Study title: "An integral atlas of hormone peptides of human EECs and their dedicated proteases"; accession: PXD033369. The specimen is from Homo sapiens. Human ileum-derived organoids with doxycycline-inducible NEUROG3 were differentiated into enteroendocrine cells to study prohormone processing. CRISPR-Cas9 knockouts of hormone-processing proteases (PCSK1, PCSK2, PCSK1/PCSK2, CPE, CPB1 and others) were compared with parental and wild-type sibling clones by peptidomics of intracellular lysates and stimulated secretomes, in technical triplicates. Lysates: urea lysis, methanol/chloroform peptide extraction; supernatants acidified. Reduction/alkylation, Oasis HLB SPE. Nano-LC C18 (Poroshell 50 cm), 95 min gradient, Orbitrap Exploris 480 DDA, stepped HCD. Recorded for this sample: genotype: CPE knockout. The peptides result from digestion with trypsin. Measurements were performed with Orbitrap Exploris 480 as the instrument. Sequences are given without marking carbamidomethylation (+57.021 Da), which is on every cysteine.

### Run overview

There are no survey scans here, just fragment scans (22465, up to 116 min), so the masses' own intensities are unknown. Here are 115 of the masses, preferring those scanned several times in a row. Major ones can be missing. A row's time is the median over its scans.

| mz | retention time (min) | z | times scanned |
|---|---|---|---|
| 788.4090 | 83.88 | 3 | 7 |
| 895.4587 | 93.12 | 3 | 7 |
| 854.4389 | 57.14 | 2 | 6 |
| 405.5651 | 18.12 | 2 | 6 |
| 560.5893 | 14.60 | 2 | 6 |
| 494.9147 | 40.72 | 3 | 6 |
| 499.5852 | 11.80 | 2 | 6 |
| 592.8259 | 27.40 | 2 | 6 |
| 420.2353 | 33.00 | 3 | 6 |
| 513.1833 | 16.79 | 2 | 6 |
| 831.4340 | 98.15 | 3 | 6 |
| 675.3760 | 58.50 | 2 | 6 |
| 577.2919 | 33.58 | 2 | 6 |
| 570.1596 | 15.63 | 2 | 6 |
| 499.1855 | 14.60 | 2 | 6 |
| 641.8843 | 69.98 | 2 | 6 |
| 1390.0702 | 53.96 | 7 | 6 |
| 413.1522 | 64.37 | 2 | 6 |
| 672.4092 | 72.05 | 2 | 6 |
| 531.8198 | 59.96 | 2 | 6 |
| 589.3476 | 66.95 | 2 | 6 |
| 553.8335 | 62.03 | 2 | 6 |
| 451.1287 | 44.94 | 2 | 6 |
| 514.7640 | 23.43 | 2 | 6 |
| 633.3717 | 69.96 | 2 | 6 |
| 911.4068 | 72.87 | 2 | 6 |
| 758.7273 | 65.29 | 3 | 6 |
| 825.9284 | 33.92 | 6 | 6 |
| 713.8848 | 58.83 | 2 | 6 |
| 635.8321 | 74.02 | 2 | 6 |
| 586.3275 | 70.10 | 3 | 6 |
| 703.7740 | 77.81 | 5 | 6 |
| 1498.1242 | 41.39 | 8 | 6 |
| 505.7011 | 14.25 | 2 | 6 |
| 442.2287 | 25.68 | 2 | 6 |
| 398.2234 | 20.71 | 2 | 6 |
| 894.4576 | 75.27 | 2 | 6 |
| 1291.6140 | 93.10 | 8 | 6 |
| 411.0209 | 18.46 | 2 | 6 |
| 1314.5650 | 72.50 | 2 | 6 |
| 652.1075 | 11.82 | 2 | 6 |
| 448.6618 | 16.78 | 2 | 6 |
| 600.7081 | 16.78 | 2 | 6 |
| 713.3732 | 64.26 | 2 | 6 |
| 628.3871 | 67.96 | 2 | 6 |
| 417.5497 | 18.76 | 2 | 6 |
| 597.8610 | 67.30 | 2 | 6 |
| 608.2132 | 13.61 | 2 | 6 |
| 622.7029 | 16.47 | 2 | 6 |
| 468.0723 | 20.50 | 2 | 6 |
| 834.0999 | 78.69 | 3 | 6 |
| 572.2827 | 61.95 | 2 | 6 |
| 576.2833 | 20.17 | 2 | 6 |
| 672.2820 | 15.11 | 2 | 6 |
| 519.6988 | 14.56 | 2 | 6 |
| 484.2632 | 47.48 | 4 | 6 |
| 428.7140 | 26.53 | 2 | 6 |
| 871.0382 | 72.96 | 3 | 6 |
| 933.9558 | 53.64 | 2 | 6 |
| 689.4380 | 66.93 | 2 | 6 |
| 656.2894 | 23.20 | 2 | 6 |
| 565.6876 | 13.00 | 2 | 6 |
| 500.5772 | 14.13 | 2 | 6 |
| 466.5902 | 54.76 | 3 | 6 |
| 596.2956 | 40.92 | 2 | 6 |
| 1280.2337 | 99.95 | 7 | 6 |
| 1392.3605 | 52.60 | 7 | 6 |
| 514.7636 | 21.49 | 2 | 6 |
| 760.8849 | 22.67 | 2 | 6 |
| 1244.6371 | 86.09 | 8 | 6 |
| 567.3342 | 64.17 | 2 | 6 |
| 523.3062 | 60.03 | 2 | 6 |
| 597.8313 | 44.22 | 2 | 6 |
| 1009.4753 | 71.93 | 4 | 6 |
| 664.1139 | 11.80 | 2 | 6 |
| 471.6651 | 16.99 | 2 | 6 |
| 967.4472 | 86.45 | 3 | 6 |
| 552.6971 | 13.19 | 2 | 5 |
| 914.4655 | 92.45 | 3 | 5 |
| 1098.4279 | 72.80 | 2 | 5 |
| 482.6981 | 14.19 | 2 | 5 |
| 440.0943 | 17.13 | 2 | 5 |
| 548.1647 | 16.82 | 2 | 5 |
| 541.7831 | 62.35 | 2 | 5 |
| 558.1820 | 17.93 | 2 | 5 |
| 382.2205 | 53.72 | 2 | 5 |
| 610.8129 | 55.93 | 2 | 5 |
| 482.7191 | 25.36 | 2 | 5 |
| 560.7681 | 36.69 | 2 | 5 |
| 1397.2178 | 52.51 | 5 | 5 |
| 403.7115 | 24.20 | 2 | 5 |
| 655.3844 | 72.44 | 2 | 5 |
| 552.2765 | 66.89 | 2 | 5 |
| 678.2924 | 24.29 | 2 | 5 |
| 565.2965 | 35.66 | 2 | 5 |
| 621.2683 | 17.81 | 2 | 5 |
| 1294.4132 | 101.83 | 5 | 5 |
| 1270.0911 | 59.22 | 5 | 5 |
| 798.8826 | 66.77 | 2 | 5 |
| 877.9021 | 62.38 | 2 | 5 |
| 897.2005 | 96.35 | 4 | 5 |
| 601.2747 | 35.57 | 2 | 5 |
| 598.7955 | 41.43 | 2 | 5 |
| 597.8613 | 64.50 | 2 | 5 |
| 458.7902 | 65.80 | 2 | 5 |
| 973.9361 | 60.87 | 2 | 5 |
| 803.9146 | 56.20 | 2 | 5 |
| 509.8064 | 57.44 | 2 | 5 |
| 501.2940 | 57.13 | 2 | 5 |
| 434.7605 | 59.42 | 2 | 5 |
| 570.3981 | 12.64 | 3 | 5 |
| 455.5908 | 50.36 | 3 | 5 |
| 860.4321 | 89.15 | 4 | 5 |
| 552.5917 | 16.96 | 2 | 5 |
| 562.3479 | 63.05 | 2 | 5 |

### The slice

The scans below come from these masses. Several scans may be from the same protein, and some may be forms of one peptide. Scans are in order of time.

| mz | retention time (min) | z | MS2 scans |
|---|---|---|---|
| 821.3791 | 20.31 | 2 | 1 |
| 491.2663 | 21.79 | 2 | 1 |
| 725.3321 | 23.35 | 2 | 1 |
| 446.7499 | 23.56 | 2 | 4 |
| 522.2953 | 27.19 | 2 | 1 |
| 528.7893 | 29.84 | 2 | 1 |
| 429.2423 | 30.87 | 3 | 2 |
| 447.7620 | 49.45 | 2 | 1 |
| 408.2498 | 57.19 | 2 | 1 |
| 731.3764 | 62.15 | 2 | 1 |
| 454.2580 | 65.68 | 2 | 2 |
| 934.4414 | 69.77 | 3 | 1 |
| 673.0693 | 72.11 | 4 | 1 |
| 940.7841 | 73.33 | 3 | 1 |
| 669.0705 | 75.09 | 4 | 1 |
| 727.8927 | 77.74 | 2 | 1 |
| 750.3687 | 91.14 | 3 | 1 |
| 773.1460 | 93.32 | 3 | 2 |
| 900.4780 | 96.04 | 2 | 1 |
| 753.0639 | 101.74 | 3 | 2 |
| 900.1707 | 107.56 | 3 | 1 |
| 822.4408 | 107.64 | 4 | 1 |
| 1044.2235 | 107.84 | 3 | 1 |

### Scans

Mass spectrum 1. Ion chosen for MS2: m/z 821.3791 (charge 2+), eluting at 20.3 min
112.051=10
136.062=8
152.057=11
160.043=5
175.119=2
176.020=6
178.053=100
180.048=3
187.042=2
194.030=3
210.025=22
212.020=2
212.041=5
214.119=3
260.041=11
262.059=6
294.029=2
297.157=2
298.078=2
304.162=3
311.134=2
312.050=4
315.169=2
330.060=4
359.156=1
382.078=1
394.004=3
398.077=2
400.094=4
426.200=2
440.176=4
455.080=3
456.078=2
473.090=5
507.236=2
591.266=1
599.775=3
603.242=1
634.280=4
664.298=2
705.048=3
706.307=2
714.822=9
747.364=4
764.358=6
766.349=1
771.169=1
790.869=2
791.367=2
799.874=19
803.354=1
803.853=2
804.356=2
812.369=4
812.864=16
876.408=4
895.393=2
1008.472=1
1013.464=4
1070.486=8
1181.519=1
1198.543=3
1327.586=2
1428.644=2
Rank 1: (carb)-AVTEQGHELSNEER (prob. 85%); alternatively something unlisted (prob. 15%)
Protein: 14-3-3 protein beta/alpha (YWHAB, P31946)
Fragment ions:
175.12	y1
214.12	b2
297.16	b3-H2O
304.16	y2
315.17	b3
359.16	internal TEQ
426.20	b4-H2O
507.24	y8^2+
591.27	y10-NH3^2+
599.78	y10^2+
634.28	y5
664.30	y11^2+
706.31	y12-NH3^2+
714.82	y12^2+
747.36	y6
764.36	y13^2+
766.35	b7
812.37	parent-H2O^2+
812.86	parent-NH3^2+
876.41	y7
895.39	b8
1008.47	b9
1013.46	y8
1070.49	y9
1181.52	y10-NH3
1198.54	y10
1327.59	y11
1428.64	y12

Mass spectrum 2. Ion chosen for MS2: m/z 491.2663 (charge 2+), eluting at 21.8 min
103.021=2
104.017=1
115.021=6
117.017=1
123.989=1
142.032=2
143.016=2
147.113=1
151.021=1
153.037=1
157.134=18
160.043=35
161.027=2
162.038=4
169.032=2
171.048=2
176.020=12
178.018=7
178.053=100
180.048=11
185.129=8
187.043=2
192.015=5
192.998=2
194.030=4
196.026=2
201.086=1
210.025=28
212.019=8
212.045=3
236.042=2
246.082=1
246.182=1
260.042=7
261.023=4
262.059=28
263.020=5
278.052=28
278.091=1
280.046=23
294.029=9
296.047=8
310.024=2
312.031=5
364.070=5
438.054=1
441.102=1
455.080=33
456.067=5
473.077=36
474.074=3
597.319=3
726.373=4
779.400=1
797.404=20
Rank 1: ALAETSYVK (prob. 90%)
Protein: Melanoma-associated antigen 4 (MAGEA4, P43358) (or a close relative)
Fragment ions:
147.11	y1
157.13	a2
185.13	b2
246.18	y2
597.32	y5
726.37	y6
779.40	y7-H2O
797.40	y7

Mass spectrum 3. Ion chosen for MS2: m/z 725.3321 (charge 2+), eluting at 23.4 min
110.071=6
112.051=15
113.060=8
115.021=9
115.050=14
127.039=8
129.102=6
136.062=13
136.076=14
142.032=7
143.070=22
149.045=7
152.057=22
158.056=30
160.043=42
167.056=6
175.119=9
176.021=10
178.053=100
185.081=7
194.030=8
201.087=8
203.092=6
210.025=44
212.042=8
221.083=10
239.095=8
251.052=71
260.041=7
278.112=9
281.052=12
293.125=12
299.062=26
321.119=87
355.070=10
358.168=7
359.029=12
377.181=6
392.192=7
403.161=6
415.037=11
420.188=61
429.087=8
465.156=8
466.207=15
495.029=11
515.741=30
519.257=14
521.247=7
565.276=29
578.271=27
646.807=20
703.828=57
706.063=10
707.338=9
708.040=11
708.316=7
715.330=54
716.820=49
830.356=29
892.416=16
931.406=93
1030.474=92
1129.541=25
Rank 1: (carb)-NYVVTDHGSCVR (prob. 85%); alternatively something unlisted (prob. 15%)
Protein: Epidermal growth factor receptor (EGFR, P00533)
Fragment ions:
110.07	H immonium
136.08	Y immonium
158.06	b1
175.12	y1
293.13	a2
321.12	b2
358.17	y6^2+
392.19	a3
403.16	b3-NH3
420.19	b3
466.21	y8^2+
515.74	y9^2+
519.26	b4
521.25	y4
565.28	y10^2+
578.27	y5
646.81	y11^2+
715.33	y6
716.82	parent-NH3^2+
830.36	y7
931.41	y8
1030.47	y9
1129.54	y10

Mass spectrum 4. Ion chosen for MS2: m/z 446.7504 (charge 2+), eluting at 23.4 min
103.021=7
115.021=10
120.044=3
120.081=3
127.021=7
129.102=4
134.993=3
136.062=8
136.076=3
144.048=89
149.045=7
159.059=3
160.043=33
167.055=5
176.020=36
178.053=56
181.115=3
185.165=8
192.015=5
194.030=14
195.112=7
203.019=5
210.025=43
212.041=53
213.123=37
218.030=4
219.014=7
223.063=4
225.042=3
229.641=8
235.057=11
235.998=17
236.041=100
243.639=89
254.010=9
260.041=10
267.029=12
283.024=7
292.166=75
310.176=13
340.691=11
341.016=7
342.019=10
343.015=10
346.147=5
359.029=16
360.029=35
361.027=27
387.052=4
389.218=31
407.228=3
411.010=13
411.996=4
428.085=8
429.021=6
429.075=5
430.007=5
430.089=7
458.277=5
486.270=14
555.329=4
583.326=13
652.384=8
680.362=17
Rank 1: KYPPPYK (prob. 75%); alternatively something unlisted (prob. 25%)
Protein: Isoform 2 of Ubiquitin-associated protein 2-like (UBAP2L, Q14157-1), if the peptide is right
Fragment ions:
129.10	y1-H2O
136.08	Y immonium
243.64	b4^2+
292.17	b2
310.18	y2
389.22	b3
407.23	y3
458.28	a4
486.27	b4
555.33	a5
583.33	b5

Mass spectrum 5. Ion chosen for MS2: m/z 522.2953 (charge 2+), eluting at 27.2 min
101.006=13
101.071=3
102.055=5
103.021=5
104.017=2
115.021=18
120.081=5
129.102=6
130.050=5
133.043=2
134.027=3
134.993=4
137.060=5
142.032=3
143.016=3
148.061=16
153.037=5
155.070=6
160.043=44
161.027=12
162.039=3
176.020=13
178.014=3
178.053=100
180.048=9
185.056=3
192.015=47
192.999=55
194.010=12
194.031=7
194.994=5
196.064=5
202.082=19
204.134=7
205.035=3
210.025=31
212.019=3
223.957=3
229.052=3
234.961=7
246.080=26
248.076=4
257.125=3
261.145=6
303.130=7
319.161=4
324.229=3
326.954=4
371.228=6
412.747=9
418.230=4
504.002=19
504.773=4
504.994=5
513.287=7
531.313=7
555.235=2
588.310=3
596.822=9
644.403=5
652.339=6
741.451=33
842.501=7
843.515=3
Rank 1: SNTPILVDGK (prob. 99%)
Protein: Glucose-6-phosphate isomerase (GPI, P06744)
Fragment ions:
129.10	y1-H2O
185.06	b2-NH3
202.08	b2
204.13	y2
303.13	b3
319.16	y3
371.23	y7^2+
412.75	y8-H2O^2+
418.23	y4
513.29	parent-H2O^2+
531.31	y5
644.40	y6
741.45	y7
842.50	y8

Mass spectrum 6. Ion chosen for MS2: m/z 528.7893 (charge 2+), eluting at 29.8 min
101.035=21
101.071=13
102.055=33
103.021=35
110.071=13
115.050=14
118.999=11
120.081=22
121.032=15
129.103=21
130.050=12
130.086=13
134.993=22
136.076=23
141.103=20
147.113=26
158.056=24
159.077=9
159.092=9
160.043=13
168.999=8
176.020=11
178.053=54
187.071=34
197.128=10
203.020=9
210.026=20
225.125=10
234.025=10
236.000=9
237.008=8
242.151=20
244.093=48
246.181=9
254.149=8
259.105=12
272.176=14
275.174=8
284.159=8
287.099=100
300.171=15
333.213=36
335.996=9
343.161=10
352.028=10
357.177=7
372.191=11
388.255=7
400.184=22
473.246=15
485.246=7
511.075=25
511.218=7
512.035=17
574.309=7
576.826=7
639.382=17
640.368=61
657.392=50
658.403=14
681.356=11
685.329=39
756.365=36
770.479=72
Rank 1: (carb)-GGEIQPVSVK (prob. 85%); alternatively something unlisted (prob. 15%)
Protein: 10 kDa heat shock protein, mitochondrial (HSPE1, P61604)
Fragment ions:
101.04	b1
101.07	Q immonium
102.06	E immonium
129.10	y1-H2O
130.09	y1-NH3
147.11	y1
158.06	b2
246.18	y2
259.11	a3
284.16	internal PVS
287.10	b3
333.21	y3
372.19	a4
400.18	b4
511.22	b5-NH3
639.38	y6-H2O
640.37	y6-NH3
657.39	y6
770.48	y7

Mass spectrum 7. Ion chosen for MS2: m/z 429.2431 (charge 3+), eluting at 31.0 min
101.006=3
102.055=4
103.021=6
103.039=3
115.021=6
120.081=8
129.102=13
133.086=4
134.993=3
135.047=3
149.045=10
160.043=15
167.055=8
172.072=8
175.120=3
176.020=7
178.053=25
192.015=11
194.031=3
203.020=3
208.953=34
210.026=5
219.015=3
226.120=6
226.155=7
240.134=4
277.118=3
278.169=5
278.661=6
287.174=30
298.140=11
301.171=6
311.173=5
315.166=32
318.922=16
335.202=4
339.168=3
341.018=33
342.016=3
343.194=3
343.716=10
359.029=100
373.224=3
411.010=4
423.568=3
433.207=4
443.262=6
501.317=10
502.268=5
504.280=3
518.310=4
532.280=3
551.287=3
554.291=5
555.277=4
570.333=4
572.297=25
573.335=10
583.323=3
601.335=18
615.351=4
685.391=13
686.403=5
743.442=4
Rank 1: VMLKEIYHPR (prob. 75%); alternatively something unlisted (prob. 25%)
Protein: Probable G-protein coupled receptor 32 (GPR32, O75388), if the peptide is right
Fragment ions:
102.06	E immonium
175.12	y1
301.17	b5^2+
343.19	y5^2+
423.57	parent-NH3^3+
555.28	y4-NH3
572.30	y4
583.32	b5-H2O
601.34	b5
685.39	y5

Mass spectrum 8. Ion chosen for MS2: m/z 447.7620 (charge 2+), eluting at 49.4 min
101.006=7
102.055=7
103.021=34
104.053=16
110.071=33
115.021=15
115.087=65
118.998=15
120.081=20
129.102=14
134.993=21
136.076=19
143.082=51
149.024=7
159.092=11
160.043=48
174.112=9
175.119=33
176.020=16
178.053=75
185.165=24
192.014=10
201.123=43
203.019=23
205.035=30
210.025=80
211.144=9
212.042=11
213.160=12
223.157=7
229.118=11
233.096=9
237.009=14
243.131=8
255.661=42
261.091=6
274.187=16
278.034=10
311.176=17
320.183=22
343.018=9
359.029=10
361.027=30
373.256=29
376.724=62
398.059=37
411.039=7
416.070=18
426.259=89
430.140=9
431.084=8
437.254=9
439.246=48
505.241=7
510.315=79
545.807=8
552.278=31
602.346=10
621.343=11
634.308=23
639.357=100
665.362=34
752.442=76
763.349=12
Rank 1: (carb)-VLEHVVR (prob. 90%)
Protein: Melanoma-associated antigen 4 (MAGEA4, P43358) (or a close relative)
Fragment ions:
102.06	E immonium
110.07	H immonium
115.09	a1
143.08	b1
175.12	y1
255.66	y4^2+
274.19	y2
320.18	y5^2+
373.26	y3
376.72	y6^2+
439.25	parent-NH3^2+
510.32	y4
639.36	y5
752.44	y6

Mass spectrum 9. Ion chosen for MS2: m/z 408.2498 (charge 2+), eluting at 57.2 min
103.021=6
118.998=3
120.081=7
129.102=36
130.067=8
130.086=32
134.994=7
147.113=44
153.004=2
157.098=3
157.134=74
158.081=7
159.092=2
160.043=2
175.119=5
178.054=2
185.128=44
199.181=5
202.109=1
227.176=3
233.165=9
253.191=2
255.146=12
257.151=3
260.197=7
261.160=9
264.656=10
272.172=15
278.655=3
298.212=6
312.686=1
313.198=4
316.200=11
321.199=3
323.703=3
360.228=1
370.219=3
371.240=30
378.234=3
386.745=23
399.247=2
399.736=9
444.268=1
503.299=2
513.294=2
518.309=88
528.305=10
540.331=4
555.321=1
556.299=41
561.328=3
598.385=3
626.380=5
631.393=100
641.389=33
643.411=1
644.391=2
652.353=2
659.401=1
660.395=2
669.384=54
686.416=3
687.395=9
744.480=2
Rank 1: RRTGGLR (prob. 55%); alternatively something unlisted (prob. 45%)
Fragment ions:
175.12	y1
264.66	b5^2+
312.69	b6-NH3^2+
321.20	b6^2+
399.25	parent-H2O^2+
503.30	y5
528.31	b5
641.39	b6
659.40	y6

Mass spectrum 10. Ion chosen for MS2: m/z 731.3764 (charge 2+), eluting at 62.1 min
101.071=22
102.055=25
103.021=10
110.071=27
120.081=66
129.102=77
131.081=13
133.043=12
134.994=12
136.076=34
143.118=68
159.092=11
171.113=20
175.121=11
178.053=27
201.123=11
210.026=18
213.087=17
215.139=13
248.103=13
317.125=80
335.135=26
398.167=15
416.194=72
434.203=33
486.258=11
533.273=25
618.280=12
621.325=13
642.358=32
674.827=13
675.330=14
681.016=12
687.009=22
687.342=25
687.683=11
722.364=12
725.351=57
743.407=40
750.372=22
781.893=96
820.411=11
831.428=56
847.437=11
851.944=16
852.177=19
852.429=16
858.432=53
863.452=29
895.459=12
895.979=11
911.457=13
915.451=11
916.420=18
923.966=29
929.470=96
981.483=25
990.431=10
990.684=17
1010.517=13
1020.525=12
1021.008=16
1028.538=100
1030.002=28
Rank 1: (carb)-GFSVVADTPELQR (prob. 85%); alternatively something unlisted (prob. 15%)
Protein: LIM and SH3 domain protein 1 (LASP1, Q14847)
Fragment ions:
101.07	Q immonium
102.06	E immonium
120.08	F immonium
175.12	y1
248.10	b2
317.13	b3-H2O
335.14	b3
416.19	b4-H2O
434.20	b4
533.27	b5
642.36	y5
722.36	parent-H2O^2+
743.41	y6
858.43	y7
911.46	y8-H2O
929.47	y8
1028.54	y9

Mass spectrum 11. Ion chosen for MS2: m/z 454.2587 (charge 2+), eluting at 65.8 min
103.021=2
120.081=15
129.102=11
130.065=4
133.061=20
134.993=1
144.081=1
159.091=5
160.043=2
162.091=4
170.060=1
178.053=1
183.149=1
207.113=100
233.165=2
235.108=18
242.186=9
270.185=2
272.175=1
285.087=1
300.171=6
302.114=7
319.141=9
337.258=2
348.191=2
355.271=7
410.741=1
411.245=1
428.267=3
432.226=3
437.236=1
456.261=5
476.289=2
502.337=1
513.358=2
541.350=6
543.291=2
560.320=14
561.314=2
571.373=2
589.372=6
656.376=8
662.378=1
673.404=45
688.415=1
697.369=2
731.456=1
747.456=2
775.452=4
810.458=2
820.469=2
Rank 1: SFLKIWN (prob. 99%)
Protein: Guanine nucleotide-binding protein G(I)/G(S)/G(T) subunit beta-1 (GNB1, P62873) (or a close relative)
Fragment ions:
120.08	F immonium
133.06	y1
159.09	W immonium
207.11	a2
235.11	b2
242.19	internal LK
272.18	internal IW-CO
300.17	internal IW
302.11	y2-NH3
319.14	y2
348.19	b3
355.27	internal LKI
410.74	y6^2+
428.27	internal KIW
432.23	y3
476.29	b4
502.34	internal FLKI
541.35	internal LKIW
543.29	y4-NH3
560.32	y4
589.37	b5
656.38	y5-NH3
673.40	y5
747.46	a6
775.45	b6
820.47	y6

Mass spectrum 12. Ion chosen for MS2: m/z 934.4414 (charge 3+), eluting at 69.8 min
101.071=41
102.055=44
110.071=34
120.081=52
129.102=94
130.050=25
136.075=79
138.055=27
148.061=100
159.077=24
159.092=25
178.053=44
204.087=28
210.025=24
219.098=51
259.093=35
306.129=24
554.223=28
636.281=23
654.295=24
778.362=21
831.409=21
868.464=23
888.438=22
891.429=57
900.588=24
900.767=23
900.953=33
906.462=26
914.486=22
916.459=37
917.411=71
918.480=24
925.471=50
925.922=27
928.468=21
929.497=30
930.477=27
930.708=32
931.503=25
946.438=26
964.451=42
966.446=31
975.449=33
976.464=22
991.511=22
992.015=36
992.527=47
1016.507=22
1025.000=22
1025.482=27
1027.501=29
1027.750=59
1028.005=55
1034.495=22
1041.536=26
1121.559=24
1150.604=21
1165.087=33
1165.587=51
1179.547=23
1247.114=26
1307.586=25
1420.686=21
Rank 1: EELDKYWSQQIEESTTVVTTQSAE (prob. 90%)
Protein: Keratin, type I cytoskeletal 18 (KRT18, P05783) (or a close relative)
Fragment ions:
101.07	Q immonium
102.06	a1
130.05	y1-H2O
136.08	Y immonium
148.06	y1
159.09	W immonium
219.10	y2
259.09	b2
306.13	y3
636.28	y6
654.30	b10^2+
778.36	b6
891.43	y23^3+
946.44	b7-H2O
964.45	b7
975.45	b16-H2O^2+
1025.48	b17-NH3^2+
1179.55	b9
1307.59	b10
1420.69	b11

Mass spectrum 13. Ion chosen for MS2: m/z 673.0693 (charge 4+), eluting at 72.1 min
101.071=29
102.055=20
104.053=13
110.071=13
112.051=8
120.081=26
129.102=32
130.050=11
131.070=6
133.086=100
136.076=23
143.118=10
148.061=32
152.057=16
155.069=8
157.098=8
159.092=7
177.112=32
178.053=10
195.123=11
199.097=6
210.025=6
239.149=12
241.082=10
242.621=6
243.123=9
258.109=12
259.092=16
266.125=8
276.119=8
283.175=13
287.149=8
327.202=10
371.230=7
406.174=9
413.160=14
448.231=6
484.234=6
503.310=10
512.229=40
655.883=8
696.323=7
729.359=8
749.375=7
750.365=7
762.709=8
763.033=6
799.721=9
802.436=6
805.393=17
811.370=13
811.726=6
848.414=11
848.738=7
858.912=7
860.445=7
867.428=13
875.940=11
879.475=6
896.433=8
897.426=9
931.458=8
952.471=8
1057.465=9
Rank 1: AGHM(ox)VPSDQGDMALKMMRLVTQQE (prob. 90%)
Protein: Retinoid-inducible serine carboxypeptidase (SCPEP1, Q9HB40)
Fragment ions:
101.07	a2
102.06	E immonium
104.05	M immonium
110.07	H immonium
130.05	y1-H2O
148.06	y1
258.11	y2-H2O
259.09	y2-NH3
266.13	b3
276.12	y2
406.17	b8^2+
413.16	b4
448.23	b5-CH4SO
484.23	a5
512.23	b5
762.71	b21^3+
805.39	b22^3+
867.43	y15-NH3^2+
875.94	y15^2+
931.46	y16-NH3^2+

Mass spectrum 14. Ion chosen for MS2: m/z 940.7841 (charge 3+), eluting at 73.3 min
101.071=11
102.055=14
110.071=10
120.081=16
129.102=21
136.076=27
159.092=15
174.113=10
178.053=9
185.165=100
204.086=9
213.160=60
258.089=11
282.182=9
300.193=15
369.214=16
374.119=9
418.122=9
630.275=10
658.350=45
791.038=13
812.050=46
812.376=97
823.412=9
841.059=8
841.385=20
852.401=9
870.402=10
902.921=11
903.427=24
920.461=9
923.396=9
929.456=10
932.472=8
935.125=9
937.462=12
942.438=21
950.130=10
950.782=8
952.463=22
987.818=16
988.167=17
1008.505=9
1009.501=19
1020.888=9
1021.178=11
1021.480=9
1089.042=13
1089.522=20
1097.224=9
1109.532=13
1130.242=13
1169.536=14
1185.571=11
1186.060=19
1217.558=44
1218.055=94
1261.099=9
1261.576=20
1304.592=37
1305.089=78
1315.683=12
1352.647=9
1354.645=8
Rank 1: LVSSPCCIVTSTYGWTANMERIM(ox)K (prob. 55%); alternatively LVSSPCCIVTSTYGWTANM(ox)ERIMK (prob. 35%)
Localization is not certain.
Protein: Heat shock protein HSP 90-beta (HSP90AB1, P08238)
Fragment ions, taking the likeliest candidate:
102.06	E immonium
129.10	y1-H2O
136.08	Y immonium
159.09	W immonium
185.17	a2
213.16	b2
282.18	b3-H2O
300.19	b3
369.21	b4-H2O
418.12	internal PCC
630.28	internal PCCIV
823.41	y6
852.40	y14^2+
902.92	y15^2+
903.43	y15^2+ isotope
920.46	y16-CH4SO^2+
937.46	y7
952.46	y16^2+
1008.51	y8
1217.56	y20^2+
1218.06	y20^2+ isotope
1304.59	y22^2+
1305.09	y22^2+ isotope
1352.65	y11

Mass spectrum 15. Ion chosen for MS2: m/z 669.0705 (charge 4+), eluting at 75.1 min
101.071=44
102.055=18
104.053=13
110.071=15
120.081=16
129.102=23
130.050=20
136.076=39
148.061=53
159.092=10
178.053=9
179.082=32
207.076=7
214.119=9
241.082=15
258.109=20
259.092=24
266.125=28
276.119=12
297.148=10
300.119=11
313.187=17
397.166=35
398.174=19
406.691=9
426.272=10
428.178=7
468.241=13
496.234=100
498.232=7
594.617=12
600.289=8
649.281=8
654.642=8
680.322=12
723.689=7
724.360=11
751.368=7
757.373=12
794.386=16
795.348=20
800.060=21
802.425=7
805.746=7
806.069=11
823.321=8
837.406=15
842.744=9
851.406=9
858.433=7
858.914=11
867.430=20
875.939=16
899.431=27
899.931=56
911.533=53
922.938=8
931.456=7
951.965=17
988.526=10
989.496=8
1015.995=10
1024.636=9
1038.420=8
Against scan 13, this peptide measures about 16.00 Da lighter. Shared peaks include scan 13's b3, y1, y2 and y15^2+. Shifted by that mass, divided by the ion's charge: that scan's b4 to 397.17, b5 to 496.23, b8^2+ to 398.17, b21^3+ to 757.37, b22^3+ to 800.06.
Rank 1: AGHMVPSDQGDMALKMMRLVTQQE (prob. 99%)
Protein: Retinoid-inducible serine carboxypeptidase (SCPEP1, Q9HB40)
Fragment ions:
101.07	a2
102.06	E immonium
104.05	M immonium
110.07	H immonium
130.05	y1-H2O
148.06	y1
258.11	y2-H2O
259.09	y2-NH3
266.13	b3
276.12	y2
297.15	b6^2+
300.12	internal PSD
397.17	b4
398.17	b8^2+
428.18	internal PSDQ
468.24	a5
496.23	b5
680.32	b7
723.69	b20^3+
757.37	b21^3+
795.35	b8
800.06	b22^3+
842.74	b23^3+
867.43	y15-NH3^2+
875.94	y15^2+
931.46	y16-NH3^2+

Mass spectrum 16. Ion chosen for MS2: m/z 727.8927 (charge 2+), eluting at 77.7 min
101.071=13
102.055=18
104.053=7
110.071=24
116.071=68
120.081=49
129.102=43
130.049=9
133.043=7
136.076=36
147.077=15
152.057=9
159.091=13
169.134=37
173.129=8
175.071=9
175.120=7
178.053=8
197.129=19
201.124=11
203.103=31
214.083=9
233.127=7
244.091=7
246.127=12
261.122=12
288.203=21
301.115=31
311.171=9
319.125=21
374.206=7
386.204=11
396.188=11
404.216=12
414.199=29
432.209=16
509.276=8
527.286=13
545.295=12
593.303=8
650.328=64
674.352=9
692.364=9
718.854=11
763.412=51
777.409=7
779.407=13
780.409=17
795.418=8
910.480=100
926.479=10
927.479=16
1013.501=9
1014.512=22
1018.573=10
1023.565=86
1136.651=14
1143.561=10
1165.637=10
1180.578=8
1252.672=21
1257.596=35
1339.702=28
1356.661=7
Rank 1: SSGSILFLGRFSSP (prob. 99%)
Protein: Leukocyte elastase inhibitor (SERPINB1, P30740)
Fragment ions:
116.07	y1
120.08	F immonium
147.08	a2
173.13	internal SI-CO
175.07	b2
201.12	internal SI
203.10	y2
214.08	b3-H2O
301.12	b4-H2O
319.13	b4
404.22	a5
414.20	b5-H2O
432.21	b5
527.29	b6-H2O
545.30	b6
593.30	y5
650.33	y6
674.35	b7-H2O
692.36	b7
763.41	y7
910.48	y8
1018.57	b10
1023.57	y9
1136.65	y10
1165.64	b11
1252.67	b12
1339.70	b13

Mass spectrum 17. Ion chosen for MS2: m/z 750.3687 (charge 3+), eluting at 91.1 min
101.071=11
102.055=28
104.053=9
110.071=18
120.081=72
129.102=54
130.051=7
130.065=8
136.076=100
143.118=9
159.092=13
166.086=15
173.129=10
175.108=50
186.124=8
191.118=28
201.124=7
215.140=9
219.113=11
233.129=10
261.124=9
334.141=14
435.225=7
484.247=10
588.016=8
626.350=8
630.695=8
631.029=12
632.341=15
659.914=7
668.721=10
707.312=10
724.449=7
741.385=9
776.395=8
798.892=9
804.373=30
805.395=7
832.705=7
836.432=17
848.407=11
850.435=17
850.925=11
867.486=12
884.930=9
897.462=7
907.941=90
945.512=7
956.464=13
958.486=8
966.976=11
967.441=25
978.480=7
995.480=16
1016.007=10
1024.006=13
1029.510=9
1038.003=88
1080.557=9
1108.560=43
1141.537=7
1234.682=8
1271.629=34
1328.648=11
Rank 1: AFDMINRFIYGKGWDPYVG (prob. 99%)
Protein: Probable serine carboxypeptidase CPVL (CPVL, Q9H3G5)
Fragment ions:
104.05	M immonium
120.08	F immonium
136.08	Y immonium
159.09	W immonium
175.11	y2
186.12	internal GK
191.12	a2
219.11	b2
233.13	internal PY-CO
261.12	internal PY
334.14	b3
435.23	y4
836.43	y14^2+
848.41	b7
850.44	b14^2+
907.94	b15^2+
956.46	b16^2+
958.49	y16^2+
978.48	y9
995.48	b8
1016.01	y17^2+
1038.00	b17^2+
1108.56	b9
1141.54	y10
1271.63	b10
1328.65	b11

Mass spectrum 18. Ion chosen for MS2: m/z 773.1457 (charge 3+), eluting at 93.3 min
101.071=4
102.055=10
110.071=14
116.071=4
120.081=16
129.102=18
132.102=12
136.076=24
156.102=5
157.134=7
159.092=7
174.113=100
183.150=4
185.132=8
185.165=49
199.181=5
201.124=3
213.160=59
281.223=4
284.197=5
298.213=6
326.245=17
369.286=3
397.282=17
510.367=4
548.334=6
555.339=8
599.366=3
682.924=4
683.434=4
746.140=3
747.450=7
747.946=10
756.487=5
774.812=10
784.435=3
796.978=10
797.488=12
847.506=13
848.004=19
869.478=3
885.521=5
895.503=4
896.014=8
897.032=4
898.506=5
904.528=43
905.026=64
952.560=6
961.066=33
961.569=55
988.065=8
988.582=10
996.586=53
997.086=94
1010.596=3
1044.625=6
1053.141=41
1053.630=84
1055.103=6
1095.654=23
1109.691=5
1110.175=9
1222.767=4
Rank 1: VLIALNTVERIPLENLQIIR (prob. 99%)
Protein: Epidermal growth factor receptor (EGFR, P00533)
Fragment ions:
101.07	Q immonium
102.06	E immonium
185.17	a2
213.16	b2
298.21	internal LIA
326.25	b3
369.29	a4
397.28	b4
510.37	b5
548.33	y9^2+
555.34	b10^2+
682.92	y11^2+
747.45	y12^2+
747.95	y12^2+ isotope
756.49	y6
796.98	y13^2+
847.51	y14^2+
848.00	y14^2+ isotope
885.52	y7
896.01	y15-NH3^2+
904.53	y15^2+
905.03	y15^2+ isotope
952.56	y16-NH3^2+
961.07	y16^2+
961.57	y16^2+ isotope
988.07	y17-NH3^2+
996.59	y17^2+
997.09	y17^2+ isotope
1044.63	y18-NH3^2+
1053.14	y18^2+
1095.65	y9
1222.77	b11

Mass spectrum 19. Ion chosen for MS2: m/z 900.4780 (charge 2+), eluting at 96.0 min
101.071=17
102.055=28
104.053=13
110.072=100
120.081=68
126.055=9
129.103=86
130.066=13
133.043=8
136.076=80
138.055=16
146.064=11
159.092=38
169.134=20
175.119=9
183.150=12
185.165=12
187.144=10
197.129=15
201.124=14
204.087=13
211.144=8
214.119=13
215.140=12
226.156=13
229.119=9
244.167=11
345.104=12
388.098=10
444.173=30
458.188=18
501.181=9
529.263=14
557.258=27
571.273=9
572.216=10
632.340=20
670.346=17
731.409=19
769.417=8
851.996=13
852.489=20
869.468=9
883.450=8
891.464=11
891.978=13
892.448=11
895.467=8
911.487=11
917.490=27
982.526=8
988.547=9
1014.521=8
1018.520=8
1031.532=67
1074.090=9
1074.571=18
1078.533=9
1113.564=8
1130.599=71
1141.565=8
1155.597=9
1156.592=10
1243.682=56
Rank 1: VNDDIIVNWVNETLR (prob. 99%)
Protein: Plastin-2 (LCP1, P13796)
Fragment ions:
102.06	E immonium
159.09	W immonium
175.12	y1
214.12	b2
345.10	internal NDD
444.17	b4
458.19	internal NDDI
529.26	a5
557.26	b5
632.34	y5
670.35	b6
731.41	y6
769.42	b7
883.45	b8
891.46	parent-H2O^2+
917.49	y7
1031.53	y8
1113.56	y9-NH3
1130.60	y9
1243.68	y10

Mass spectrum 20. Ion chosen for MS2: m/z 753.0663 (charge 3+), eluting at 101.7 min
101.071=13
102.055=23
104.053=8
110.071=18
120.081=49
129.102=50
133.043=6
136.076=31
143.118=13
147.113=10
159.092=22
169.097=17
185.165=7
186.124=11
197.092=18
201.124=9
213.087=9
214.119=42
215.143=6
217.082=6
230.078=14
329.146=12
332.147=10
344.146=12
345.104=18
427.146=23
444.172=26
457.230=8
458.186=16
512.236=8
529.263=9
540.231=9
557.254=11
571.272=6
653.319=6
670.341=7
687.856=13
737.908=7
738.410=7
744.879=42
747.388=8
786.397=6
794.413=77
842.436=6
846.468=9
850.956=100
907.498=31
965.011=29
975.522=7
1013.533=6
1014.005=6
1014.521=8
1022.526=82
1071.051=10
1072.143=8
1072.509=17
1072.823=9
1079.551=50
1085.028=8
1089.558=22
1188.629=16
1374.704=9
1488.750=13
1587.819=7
Against scan 19, the neutral mass is about 457.24 Da heavier. Recurring here: that scan's b2, b4, b5 and b6. Shifted by that mass: scan 19's y6 to 1188.63 (y10 here), y7 to 1374.70 (y11 here), y8 to 1488.75 (y12 here), y9 to 1587.82 (y13 here).
Rank 1: VNDDIIVNWVN(deam)ETLREAKK (prob. 60%); alternatively something unlisted (prob. 40%)
Protein: Plastin-2 (LCP1, P13796), if the peptide is right
Fragment ions:
102.06	E immonium
129.10	y1-H2O
147.11	y1
159.09	W immonium
186.12	a2
197.09	b2-NH3
214.12	b2
329.15	b3
427.15	b4-NH3
444.17	b4
458.19	internal NDDI
540.23	b5-NH3
557.25	b5
653.32	b6-NH3
670.34	b6
687.86	y11^2+
744.88	y12^2+
747.39	parent-NH3^3+
794.41	y13^2+
842.44	y14-NH3^2+
850.96	y14^2+
907.50	y15^2+
965.01	y16^2+
1013.53	y17-H2O^2+
1014.01	y17-NH3^2+
1022.53	y17^2+
1071.05	y18-NH3^2+
1079.55	y18^2+
1188.63	y10
1374.70	y11
1488.75	y12
1587.82	y13

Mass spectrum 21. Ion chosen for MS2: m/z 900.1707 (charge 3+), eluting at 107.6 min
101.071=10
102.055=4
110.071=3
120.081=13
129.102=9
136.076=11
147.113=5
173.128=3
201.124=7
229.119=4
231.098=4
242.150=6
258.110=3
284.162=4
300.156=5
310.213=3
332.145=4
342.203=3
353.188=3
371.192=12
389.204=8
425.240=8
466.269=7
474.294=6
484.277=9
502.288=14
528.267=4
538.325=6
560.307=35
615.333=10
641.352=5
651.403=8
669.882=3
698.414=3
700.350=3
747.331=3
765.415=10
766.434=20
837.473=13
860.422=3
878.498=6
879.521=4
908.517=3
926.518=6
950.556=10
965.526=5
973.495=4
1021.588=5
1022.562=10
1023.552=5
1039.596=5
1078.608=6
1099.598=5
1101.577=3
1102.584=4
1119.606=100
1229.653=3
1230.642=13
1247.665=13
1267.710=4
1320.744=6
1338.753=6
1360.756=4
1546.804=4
Rank 1: ISTSLPVLDLIDAIQPGSINYDLLK (prob. 99%)
Protein: Plastin-2 (LCP1, P13796)
Fragment ions:
101.07	Q immonium
129.10	y1-H2O
136.08	Y immonium
147.11	y1
173.13	a2
201.12	b2
229.12	internal LD
242.15	internal IQ
284.16	b3-H2O
300.16	internal IDA
310.21	internal LPV
342.20	internal LDL
371.19	b4-H2O
389.20	b4
425.24	internal PVLD
474.29	a5
484.28	b5-H2O
502.29	b5
538.33	internal PVLDL
560.31	y10^2+
615.33	y11-H2O^2+
698.41	b7
765.42	y6
878.50	y7
908.52	b9-H2O
926.52	b9
965.53	y8
1021.59	b10-H2O
1022.56	y9
1039.60	b10
1102.58	y10-NH3
1119.61	y10
1229.65	y11-H2O
1230.64	y11-NH3
1247.67	y11
1267.71	b12
1320.74	b13-H2O
1338.75	b13
1360.76	y12
1546.80	y14

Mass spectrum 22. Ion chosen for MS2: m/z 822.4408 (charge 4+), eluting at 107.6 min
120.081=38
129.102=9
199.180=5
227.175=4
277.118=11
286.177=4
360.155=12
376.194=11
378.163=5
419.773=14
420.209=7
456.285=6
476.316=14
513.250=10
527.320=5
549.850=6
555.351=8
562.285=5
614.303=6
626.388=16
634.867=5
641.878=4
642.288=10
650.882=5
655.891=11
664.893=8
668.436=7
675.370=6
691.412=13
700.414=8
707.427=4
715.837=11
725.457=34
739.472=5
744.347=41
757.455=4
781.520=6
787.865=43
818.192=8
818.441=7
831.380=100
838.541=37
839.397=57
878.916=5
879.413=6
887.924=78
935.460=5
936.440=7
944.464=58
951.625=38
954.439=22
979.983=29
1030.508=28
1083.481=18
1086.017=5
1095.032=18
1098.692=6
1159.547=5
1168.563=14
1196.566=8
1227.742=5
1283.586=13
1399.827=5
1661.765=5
Rank 1: AVKDLVVLLFETALLSSGFSLEDPQTHSNR (prob. 99%)
Protein: Heat shock protein HSP 90-beta (HSP90AB1, P08238)
Fragment ions:
120.08	F immonium
199.18	internal LL-CO
227.18	internal LL
277.12	internal FE
286.18	internal TAL
360.16	internal FET-H2O
376.19	y3
378.16	internal FET
419.77	b8^2+
420.21	y7^2+
456.29	internal VKDL
476.32	b9^2+
513.25	y4
527.32	b5
549.85	b10^2+
614.30	y5
626.39	b6
655.89	b12-H2O^2+
664.89	b12^2+
691.41	b13-H2O^2+
700.41	b13^2+
715.84	y12^2+
725.46	b7
744.35	y13^2+
787.87	y14^2+
831.38	y15^2+
838.54	b8
878.92	y16-H2O^2+
879.41	y16-NH3^2+
887.92	y16^2+
935.46	y17-H2O^2+
944.46	y17^2+
951.63	b9
954.44	y8
979.98	y18^2+
1030.51	y19^2+
1083.48	y9
1086.02	y20-H2O^2+
1095.03	y20^2+
1098.69	b10
1159.55	y21-H2O^2+
1168.56	y21^2+
1196.57	y10
1227.74	b11
1399.83	b13
1661.77	y15

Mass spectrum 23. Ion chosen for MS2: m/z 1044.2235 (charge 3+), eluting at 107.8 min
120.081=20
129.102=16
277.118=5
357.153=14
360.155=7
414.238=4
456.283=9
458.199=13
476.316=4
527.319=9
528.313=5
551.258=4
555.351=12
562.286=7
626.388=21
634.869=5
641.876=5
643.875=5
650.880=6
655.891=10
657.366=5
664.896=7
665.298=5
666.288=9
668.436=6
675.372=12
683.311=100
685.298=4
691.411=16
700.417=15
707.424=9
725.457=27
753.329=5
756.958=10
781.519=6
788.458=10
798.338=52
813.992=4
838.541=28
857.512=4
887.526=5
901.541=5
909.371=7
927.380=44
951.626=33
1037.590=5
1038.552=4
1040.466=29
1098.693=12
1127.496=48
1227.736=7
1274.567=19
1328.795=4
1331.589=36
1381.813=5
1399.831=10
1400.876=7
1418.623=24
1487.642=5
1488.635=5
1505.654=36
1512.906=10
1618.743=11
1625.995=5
Against scan 22, this peptide measures about 156.09 Da lighter. The peaks in common include scan 22's b8, b9, b9^2+, b10, b11, b12^2+, b13 and b13^2+. Shifted by that mass, divided by the ion's charge: that scan's y8 to 798.34 (y7 here), y9 to 927.38 (y8 here), y10 to 1040.47 (y9 here), y15 to 1505.65 (y14 here), y15^2+ to 753.33 (y14^2+ here).
Rank 1: AVKDLVVLLFETALLSSGFSLEDPQTHSN (prob. 99%)
Protein: Heat shock protein HSP 90-beta (HSP90AB1, P08238) (or a close relative)
Fragment ions:
120.08	F immonium
277.12	internal FE
357.15	y3
414.24	b4
456.28	internal VKDL
458.20	y4
476.32	b9^2+
527.32	b5
551.26	internal PQTHS
626.39	b6
655.89	b12-H2O^2+
664.90	b12^2+
665.30	y6-H2O
683.31	y6
691.41	b13-H2O^2+
700.42	b13^2+
725.46	b7
753.33	y14^2+
756.96	b14^2+
798.34	y7
838.54	b8
909.37	y8-H2O
927.38	y8
951.63	b9
1040.47	y9
1098.69	b10
1127.50	y10
1227.74	b11
1274.57	y11
1328.80	b12
1331.59	y12
1381.81	b13-H2O
1399.83	b13
1418.62	y13
1487.64	y14-H2O
1488.64	y14-NH3
1505.65	y14
1512.91	b14
1618.74	y15
1626.00	b15

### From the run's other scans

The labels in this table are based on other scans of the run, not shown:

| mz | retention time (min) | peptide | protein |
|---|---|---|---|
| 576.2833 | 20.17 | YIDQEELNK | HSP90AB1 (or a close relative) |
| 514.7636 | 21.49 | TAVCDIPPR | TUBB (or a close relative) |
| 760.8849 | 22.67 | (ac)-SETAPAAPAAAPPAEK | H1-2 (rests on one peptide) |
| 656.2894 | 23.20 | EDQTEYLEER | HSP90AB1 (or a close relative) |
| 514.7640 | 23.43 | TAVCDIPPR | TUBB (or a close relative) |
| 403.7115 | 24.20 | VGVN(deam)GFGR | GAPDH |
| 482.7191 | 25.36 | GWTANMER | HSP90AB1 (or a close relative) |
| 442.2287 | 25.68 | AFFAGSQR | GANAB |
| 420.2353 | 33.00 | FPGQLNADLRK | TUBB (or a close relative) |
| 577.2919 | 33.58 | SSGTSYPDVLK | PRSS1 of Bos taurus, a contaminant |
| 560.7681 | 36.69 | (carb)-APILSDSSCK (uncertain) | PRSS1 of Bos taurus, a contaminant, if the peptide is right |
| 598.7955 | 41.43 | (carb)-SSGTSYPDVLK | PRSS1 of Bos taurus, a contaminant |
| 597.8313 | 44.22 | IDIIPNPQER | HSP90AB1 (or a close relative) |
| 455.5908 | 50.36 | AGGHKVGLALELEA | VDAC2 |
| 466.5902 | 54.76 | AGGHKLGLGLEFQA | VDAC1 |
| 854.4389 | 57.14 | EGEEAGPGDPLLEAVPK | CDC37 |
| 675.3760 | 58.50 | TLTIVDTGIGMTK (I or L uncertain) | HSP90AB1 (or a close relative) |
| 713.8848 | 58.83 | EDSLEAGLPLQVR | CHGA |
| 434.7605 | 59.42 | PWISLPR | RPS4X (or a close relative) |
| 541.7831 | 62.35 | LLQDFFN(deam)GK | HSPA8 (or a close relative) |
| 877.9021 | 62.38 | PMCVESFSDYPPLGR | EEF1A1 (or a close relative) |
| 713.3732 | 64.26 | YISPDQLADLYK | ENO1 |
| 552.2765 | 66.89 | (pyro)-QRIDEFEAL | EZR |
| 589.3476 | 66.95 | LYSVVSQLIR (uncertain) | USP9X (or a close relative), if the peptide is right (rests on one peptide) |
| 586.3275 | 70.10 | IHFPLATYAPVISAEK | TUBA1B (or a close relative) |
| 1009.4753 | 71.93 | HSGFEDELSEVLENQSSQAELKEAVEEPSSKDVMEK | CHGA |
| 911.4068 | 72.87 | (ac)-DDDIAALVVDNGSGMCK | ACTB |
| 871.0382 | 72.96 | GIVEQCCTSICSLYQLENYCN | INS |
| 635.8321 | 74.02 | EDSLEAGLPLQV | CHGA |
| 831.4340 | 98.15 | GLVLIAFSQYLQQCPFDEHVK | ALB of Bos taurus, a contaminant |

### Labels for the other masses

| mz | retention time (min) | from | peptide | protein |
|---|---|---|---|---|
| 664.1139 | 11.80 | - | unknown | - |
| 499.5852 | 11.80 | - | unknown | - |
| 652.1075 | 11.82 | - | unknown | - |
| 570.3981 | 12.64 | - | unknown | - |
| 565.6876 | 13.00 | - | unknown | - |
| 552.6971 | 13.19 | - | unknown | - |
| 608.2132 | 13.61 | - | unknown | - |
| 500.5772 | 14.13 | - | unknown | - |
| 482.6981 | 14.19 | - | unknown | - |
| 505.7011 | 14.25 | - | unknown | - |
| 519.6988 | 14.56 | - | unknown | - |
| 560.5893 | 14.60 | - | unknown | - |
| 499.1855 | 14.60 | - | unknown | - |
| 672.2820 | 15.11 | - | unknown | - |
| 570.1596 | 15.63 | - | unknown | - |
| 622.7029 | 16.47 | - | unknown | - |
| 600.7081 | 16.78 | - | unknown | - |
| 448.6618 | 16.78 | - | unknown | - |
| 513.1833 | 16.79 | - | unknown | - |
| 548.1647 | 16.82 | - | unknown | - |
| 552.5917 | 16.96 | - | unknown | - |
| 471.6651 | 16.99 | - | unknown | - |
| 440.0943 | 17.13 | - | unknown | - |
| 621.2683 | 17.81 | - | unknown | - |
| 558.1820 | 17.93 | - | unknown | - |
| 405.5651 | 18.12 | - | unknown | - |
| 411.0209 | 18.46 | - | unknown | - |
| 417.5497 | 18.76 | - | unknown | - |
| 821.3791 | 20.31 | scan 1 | (carb)-AVTEQGHELSNEER | YWHAB |
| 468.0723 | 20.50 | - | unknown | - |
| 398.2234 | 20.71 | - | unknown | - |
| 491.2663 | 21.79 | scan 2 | ALAETSYVK | MAGEA4 (or a close relative) |
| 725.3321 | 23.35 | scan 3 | (carb)-NYVVTDHGSCVR | EGFR |
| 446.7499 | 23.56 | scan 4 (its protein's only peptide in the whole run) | KYPPPYK (uncertain) | UBAP2L, if the peptide is right (rests on one peptide) |
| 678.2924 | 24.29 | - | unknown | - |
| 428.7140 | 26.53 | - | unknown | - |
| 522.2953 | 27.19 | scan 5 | SNTPILVDGK | GPI |
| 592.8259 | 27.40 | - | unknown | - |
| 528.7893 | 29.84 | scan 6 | (carb)-GGEIQPVSVK | HSPE1 |
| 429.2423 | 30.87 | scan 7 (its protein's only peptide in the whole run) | VMLKEIYHPR (uncertain) | GPR32, if the peptide is right (rests on one peptide) |
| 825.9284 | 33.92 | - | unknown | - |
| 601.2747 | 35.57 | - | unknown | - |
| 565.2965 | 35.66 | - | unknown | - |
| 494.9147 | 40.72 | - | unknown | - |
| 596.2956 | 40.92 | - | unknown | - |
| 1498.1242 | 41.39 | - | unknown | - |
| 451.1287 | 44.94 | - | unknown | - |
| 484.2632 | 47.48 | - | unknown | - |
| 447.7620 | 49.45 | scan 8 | (carb)-VLEHVVR | MAGEA4 (or a close relative) |
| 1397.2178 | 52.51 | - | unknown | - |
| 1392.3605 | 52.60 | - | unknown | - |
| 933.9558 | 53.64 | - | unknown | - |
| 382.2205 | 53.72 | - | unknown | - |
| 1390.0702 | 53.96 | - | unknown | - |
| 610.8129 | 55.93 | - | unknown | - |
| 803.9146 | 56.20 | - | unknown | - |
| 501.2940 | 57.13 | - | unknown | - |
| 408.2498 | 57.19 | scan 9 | RRTGGLR (uncertain) | - |
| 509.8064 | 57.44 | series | probably a PEG-type polymer or detergent, one of a series with steps of C2H4O | - |
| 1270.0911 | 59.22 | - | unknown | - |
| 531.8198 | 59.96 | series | probably a PEG-type polymer or detergent, one of a series with steps of C2H4O | - |
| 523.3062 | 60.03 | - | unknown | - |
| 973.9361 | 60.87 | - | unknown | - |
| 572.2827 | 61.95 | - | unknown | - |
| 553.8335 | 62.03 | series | probably a PEG-type polymer or detergent, one of a series with steps of C2H4O | - |
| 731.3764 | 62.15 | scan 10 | (carb)-GFSVVADTPELQR | LASP1 |
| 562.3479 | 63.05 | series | probably a PEG-type polymer or detergent, one of a series with steps of C2H4O | - |
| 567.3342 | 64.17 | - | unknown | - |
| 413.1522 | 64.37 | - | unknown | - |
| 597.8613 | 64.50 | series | probably a PEG-type polymer or detergent, one of a series with steps of C2H4O | - |
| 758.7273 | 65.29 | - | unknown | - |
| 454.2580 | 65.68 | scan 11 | SFLKIWN | GNB1 (or a close relative) |
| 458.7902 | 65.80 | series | probably a PEG-type polymer or detergent, one of a series with steps of C2H4O | - |
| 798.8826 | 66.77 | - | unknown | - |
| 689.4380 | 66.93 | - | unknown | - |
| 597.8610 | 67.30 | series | probably a PEG-type polymer or detergent, one of a series with steps of C2H4O | - |
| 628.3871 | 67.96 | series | probably a PEG-type polymer or detergent, one of a series with steps of C2H4O | - |
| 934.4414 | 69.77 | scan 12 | EELDKYWSQQIEESTTVVTTQSAE | KRT18 (or a close relative) |
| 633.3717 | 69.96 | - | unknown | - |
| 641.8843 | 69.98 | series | probably a PEG-type polymer or detergent, one of a series with steps of C2H4O | - |
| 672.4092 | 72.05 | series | probably a PEG-type polymer or detergent, one of a series with steps of C2H4O | - |
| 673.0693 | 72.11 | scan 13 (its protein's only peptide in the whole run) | AGHM(ox)VPSDQGDMALKMMRLVTQQE | SCPEP1 (rests on one peptide) |
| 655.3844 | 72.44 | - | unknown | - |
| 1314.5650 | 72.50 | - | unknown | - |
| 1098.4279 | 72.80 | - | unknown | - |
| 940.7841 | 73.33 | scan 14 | LVSSPCCIVTSTYGWTANMERIM(ox)K (site uncertain) | HSP90AB1 |
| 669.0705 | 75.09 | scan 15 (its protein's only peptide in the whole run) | AGHMVPSDQGDMALKMMRLVTQQE | SCPEP1 (rests on one peptide) |
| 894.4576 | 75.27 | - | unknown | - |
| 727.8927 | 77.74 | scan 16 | SSGSILFLGRFSSP | SERPINB1 |
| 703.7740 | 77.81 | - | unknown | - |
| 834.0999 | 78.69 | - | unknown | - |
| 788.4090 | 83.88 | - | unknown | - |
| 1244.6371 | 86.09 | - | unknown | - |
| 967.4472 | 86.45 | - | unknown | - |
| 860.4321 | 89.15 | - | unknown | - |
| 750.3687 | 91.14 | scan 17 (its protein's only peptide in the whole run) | AFDMINRFIYGKGWDPYVG | CPVL (rests on one peptide) |
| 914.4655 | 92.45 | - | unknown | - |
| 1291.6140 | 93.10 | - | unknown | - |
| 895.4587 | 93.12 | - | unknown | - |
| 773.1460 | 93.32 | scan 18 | VLIALNTVERIPLENLQIIR | EGFR |
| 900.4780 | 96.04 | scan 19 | VNDDIIVNWVNETLR | LCP1 |
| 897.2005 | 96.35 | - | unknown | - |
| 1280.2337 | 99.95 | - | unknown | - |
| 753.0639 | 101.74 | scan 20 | VNDDIIVNWVN(deam)ETLREAKK (uncertain) | LCP1, if the peptide is right |
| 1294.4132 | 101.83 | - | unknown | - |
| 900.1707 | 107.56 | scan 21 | ISTSLPVLDLIDAIQPGSINYDLLK | LCP1 |
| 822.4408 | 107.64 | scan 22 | AVKDLVVLLFETALLSSGFSLEDPQTHSNR | HSP90AB1 |
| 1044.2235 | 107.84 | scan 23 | AVKDLVVLLFETALLSSGFSLEDPQTHSN | HSP90AB1 (or a close relative) |

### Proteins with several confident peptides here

- Scans 2 and 8: 2 peptides of Melanoma-associated antigen 4 (MAGEA4, P43358). These scans cover residues 278-293 of its 317 residues. Each could also come from a close relative.
- Scans 3 and 18: 2 peptides of Epidermal growth factor receptor (EGFR, P00533). These scans cover residues 89-108 and 298-309 of its 1210 residues.
- Scans 14, 22 and 23: 3 peptides of Heat shock protein HSP 90-beta (HSP90AB1, P08238). These scans cover residues 584-607 and 650-679 of its 724 residues. 1 of the peptides could also come from a close relative.
- Scans 19 and 21: 2 peptides of Plastin-2 (LCP1, P13796). These scans cover residues 516-530 and 546-570 of its 627 residues. Scan 20 may belong here too.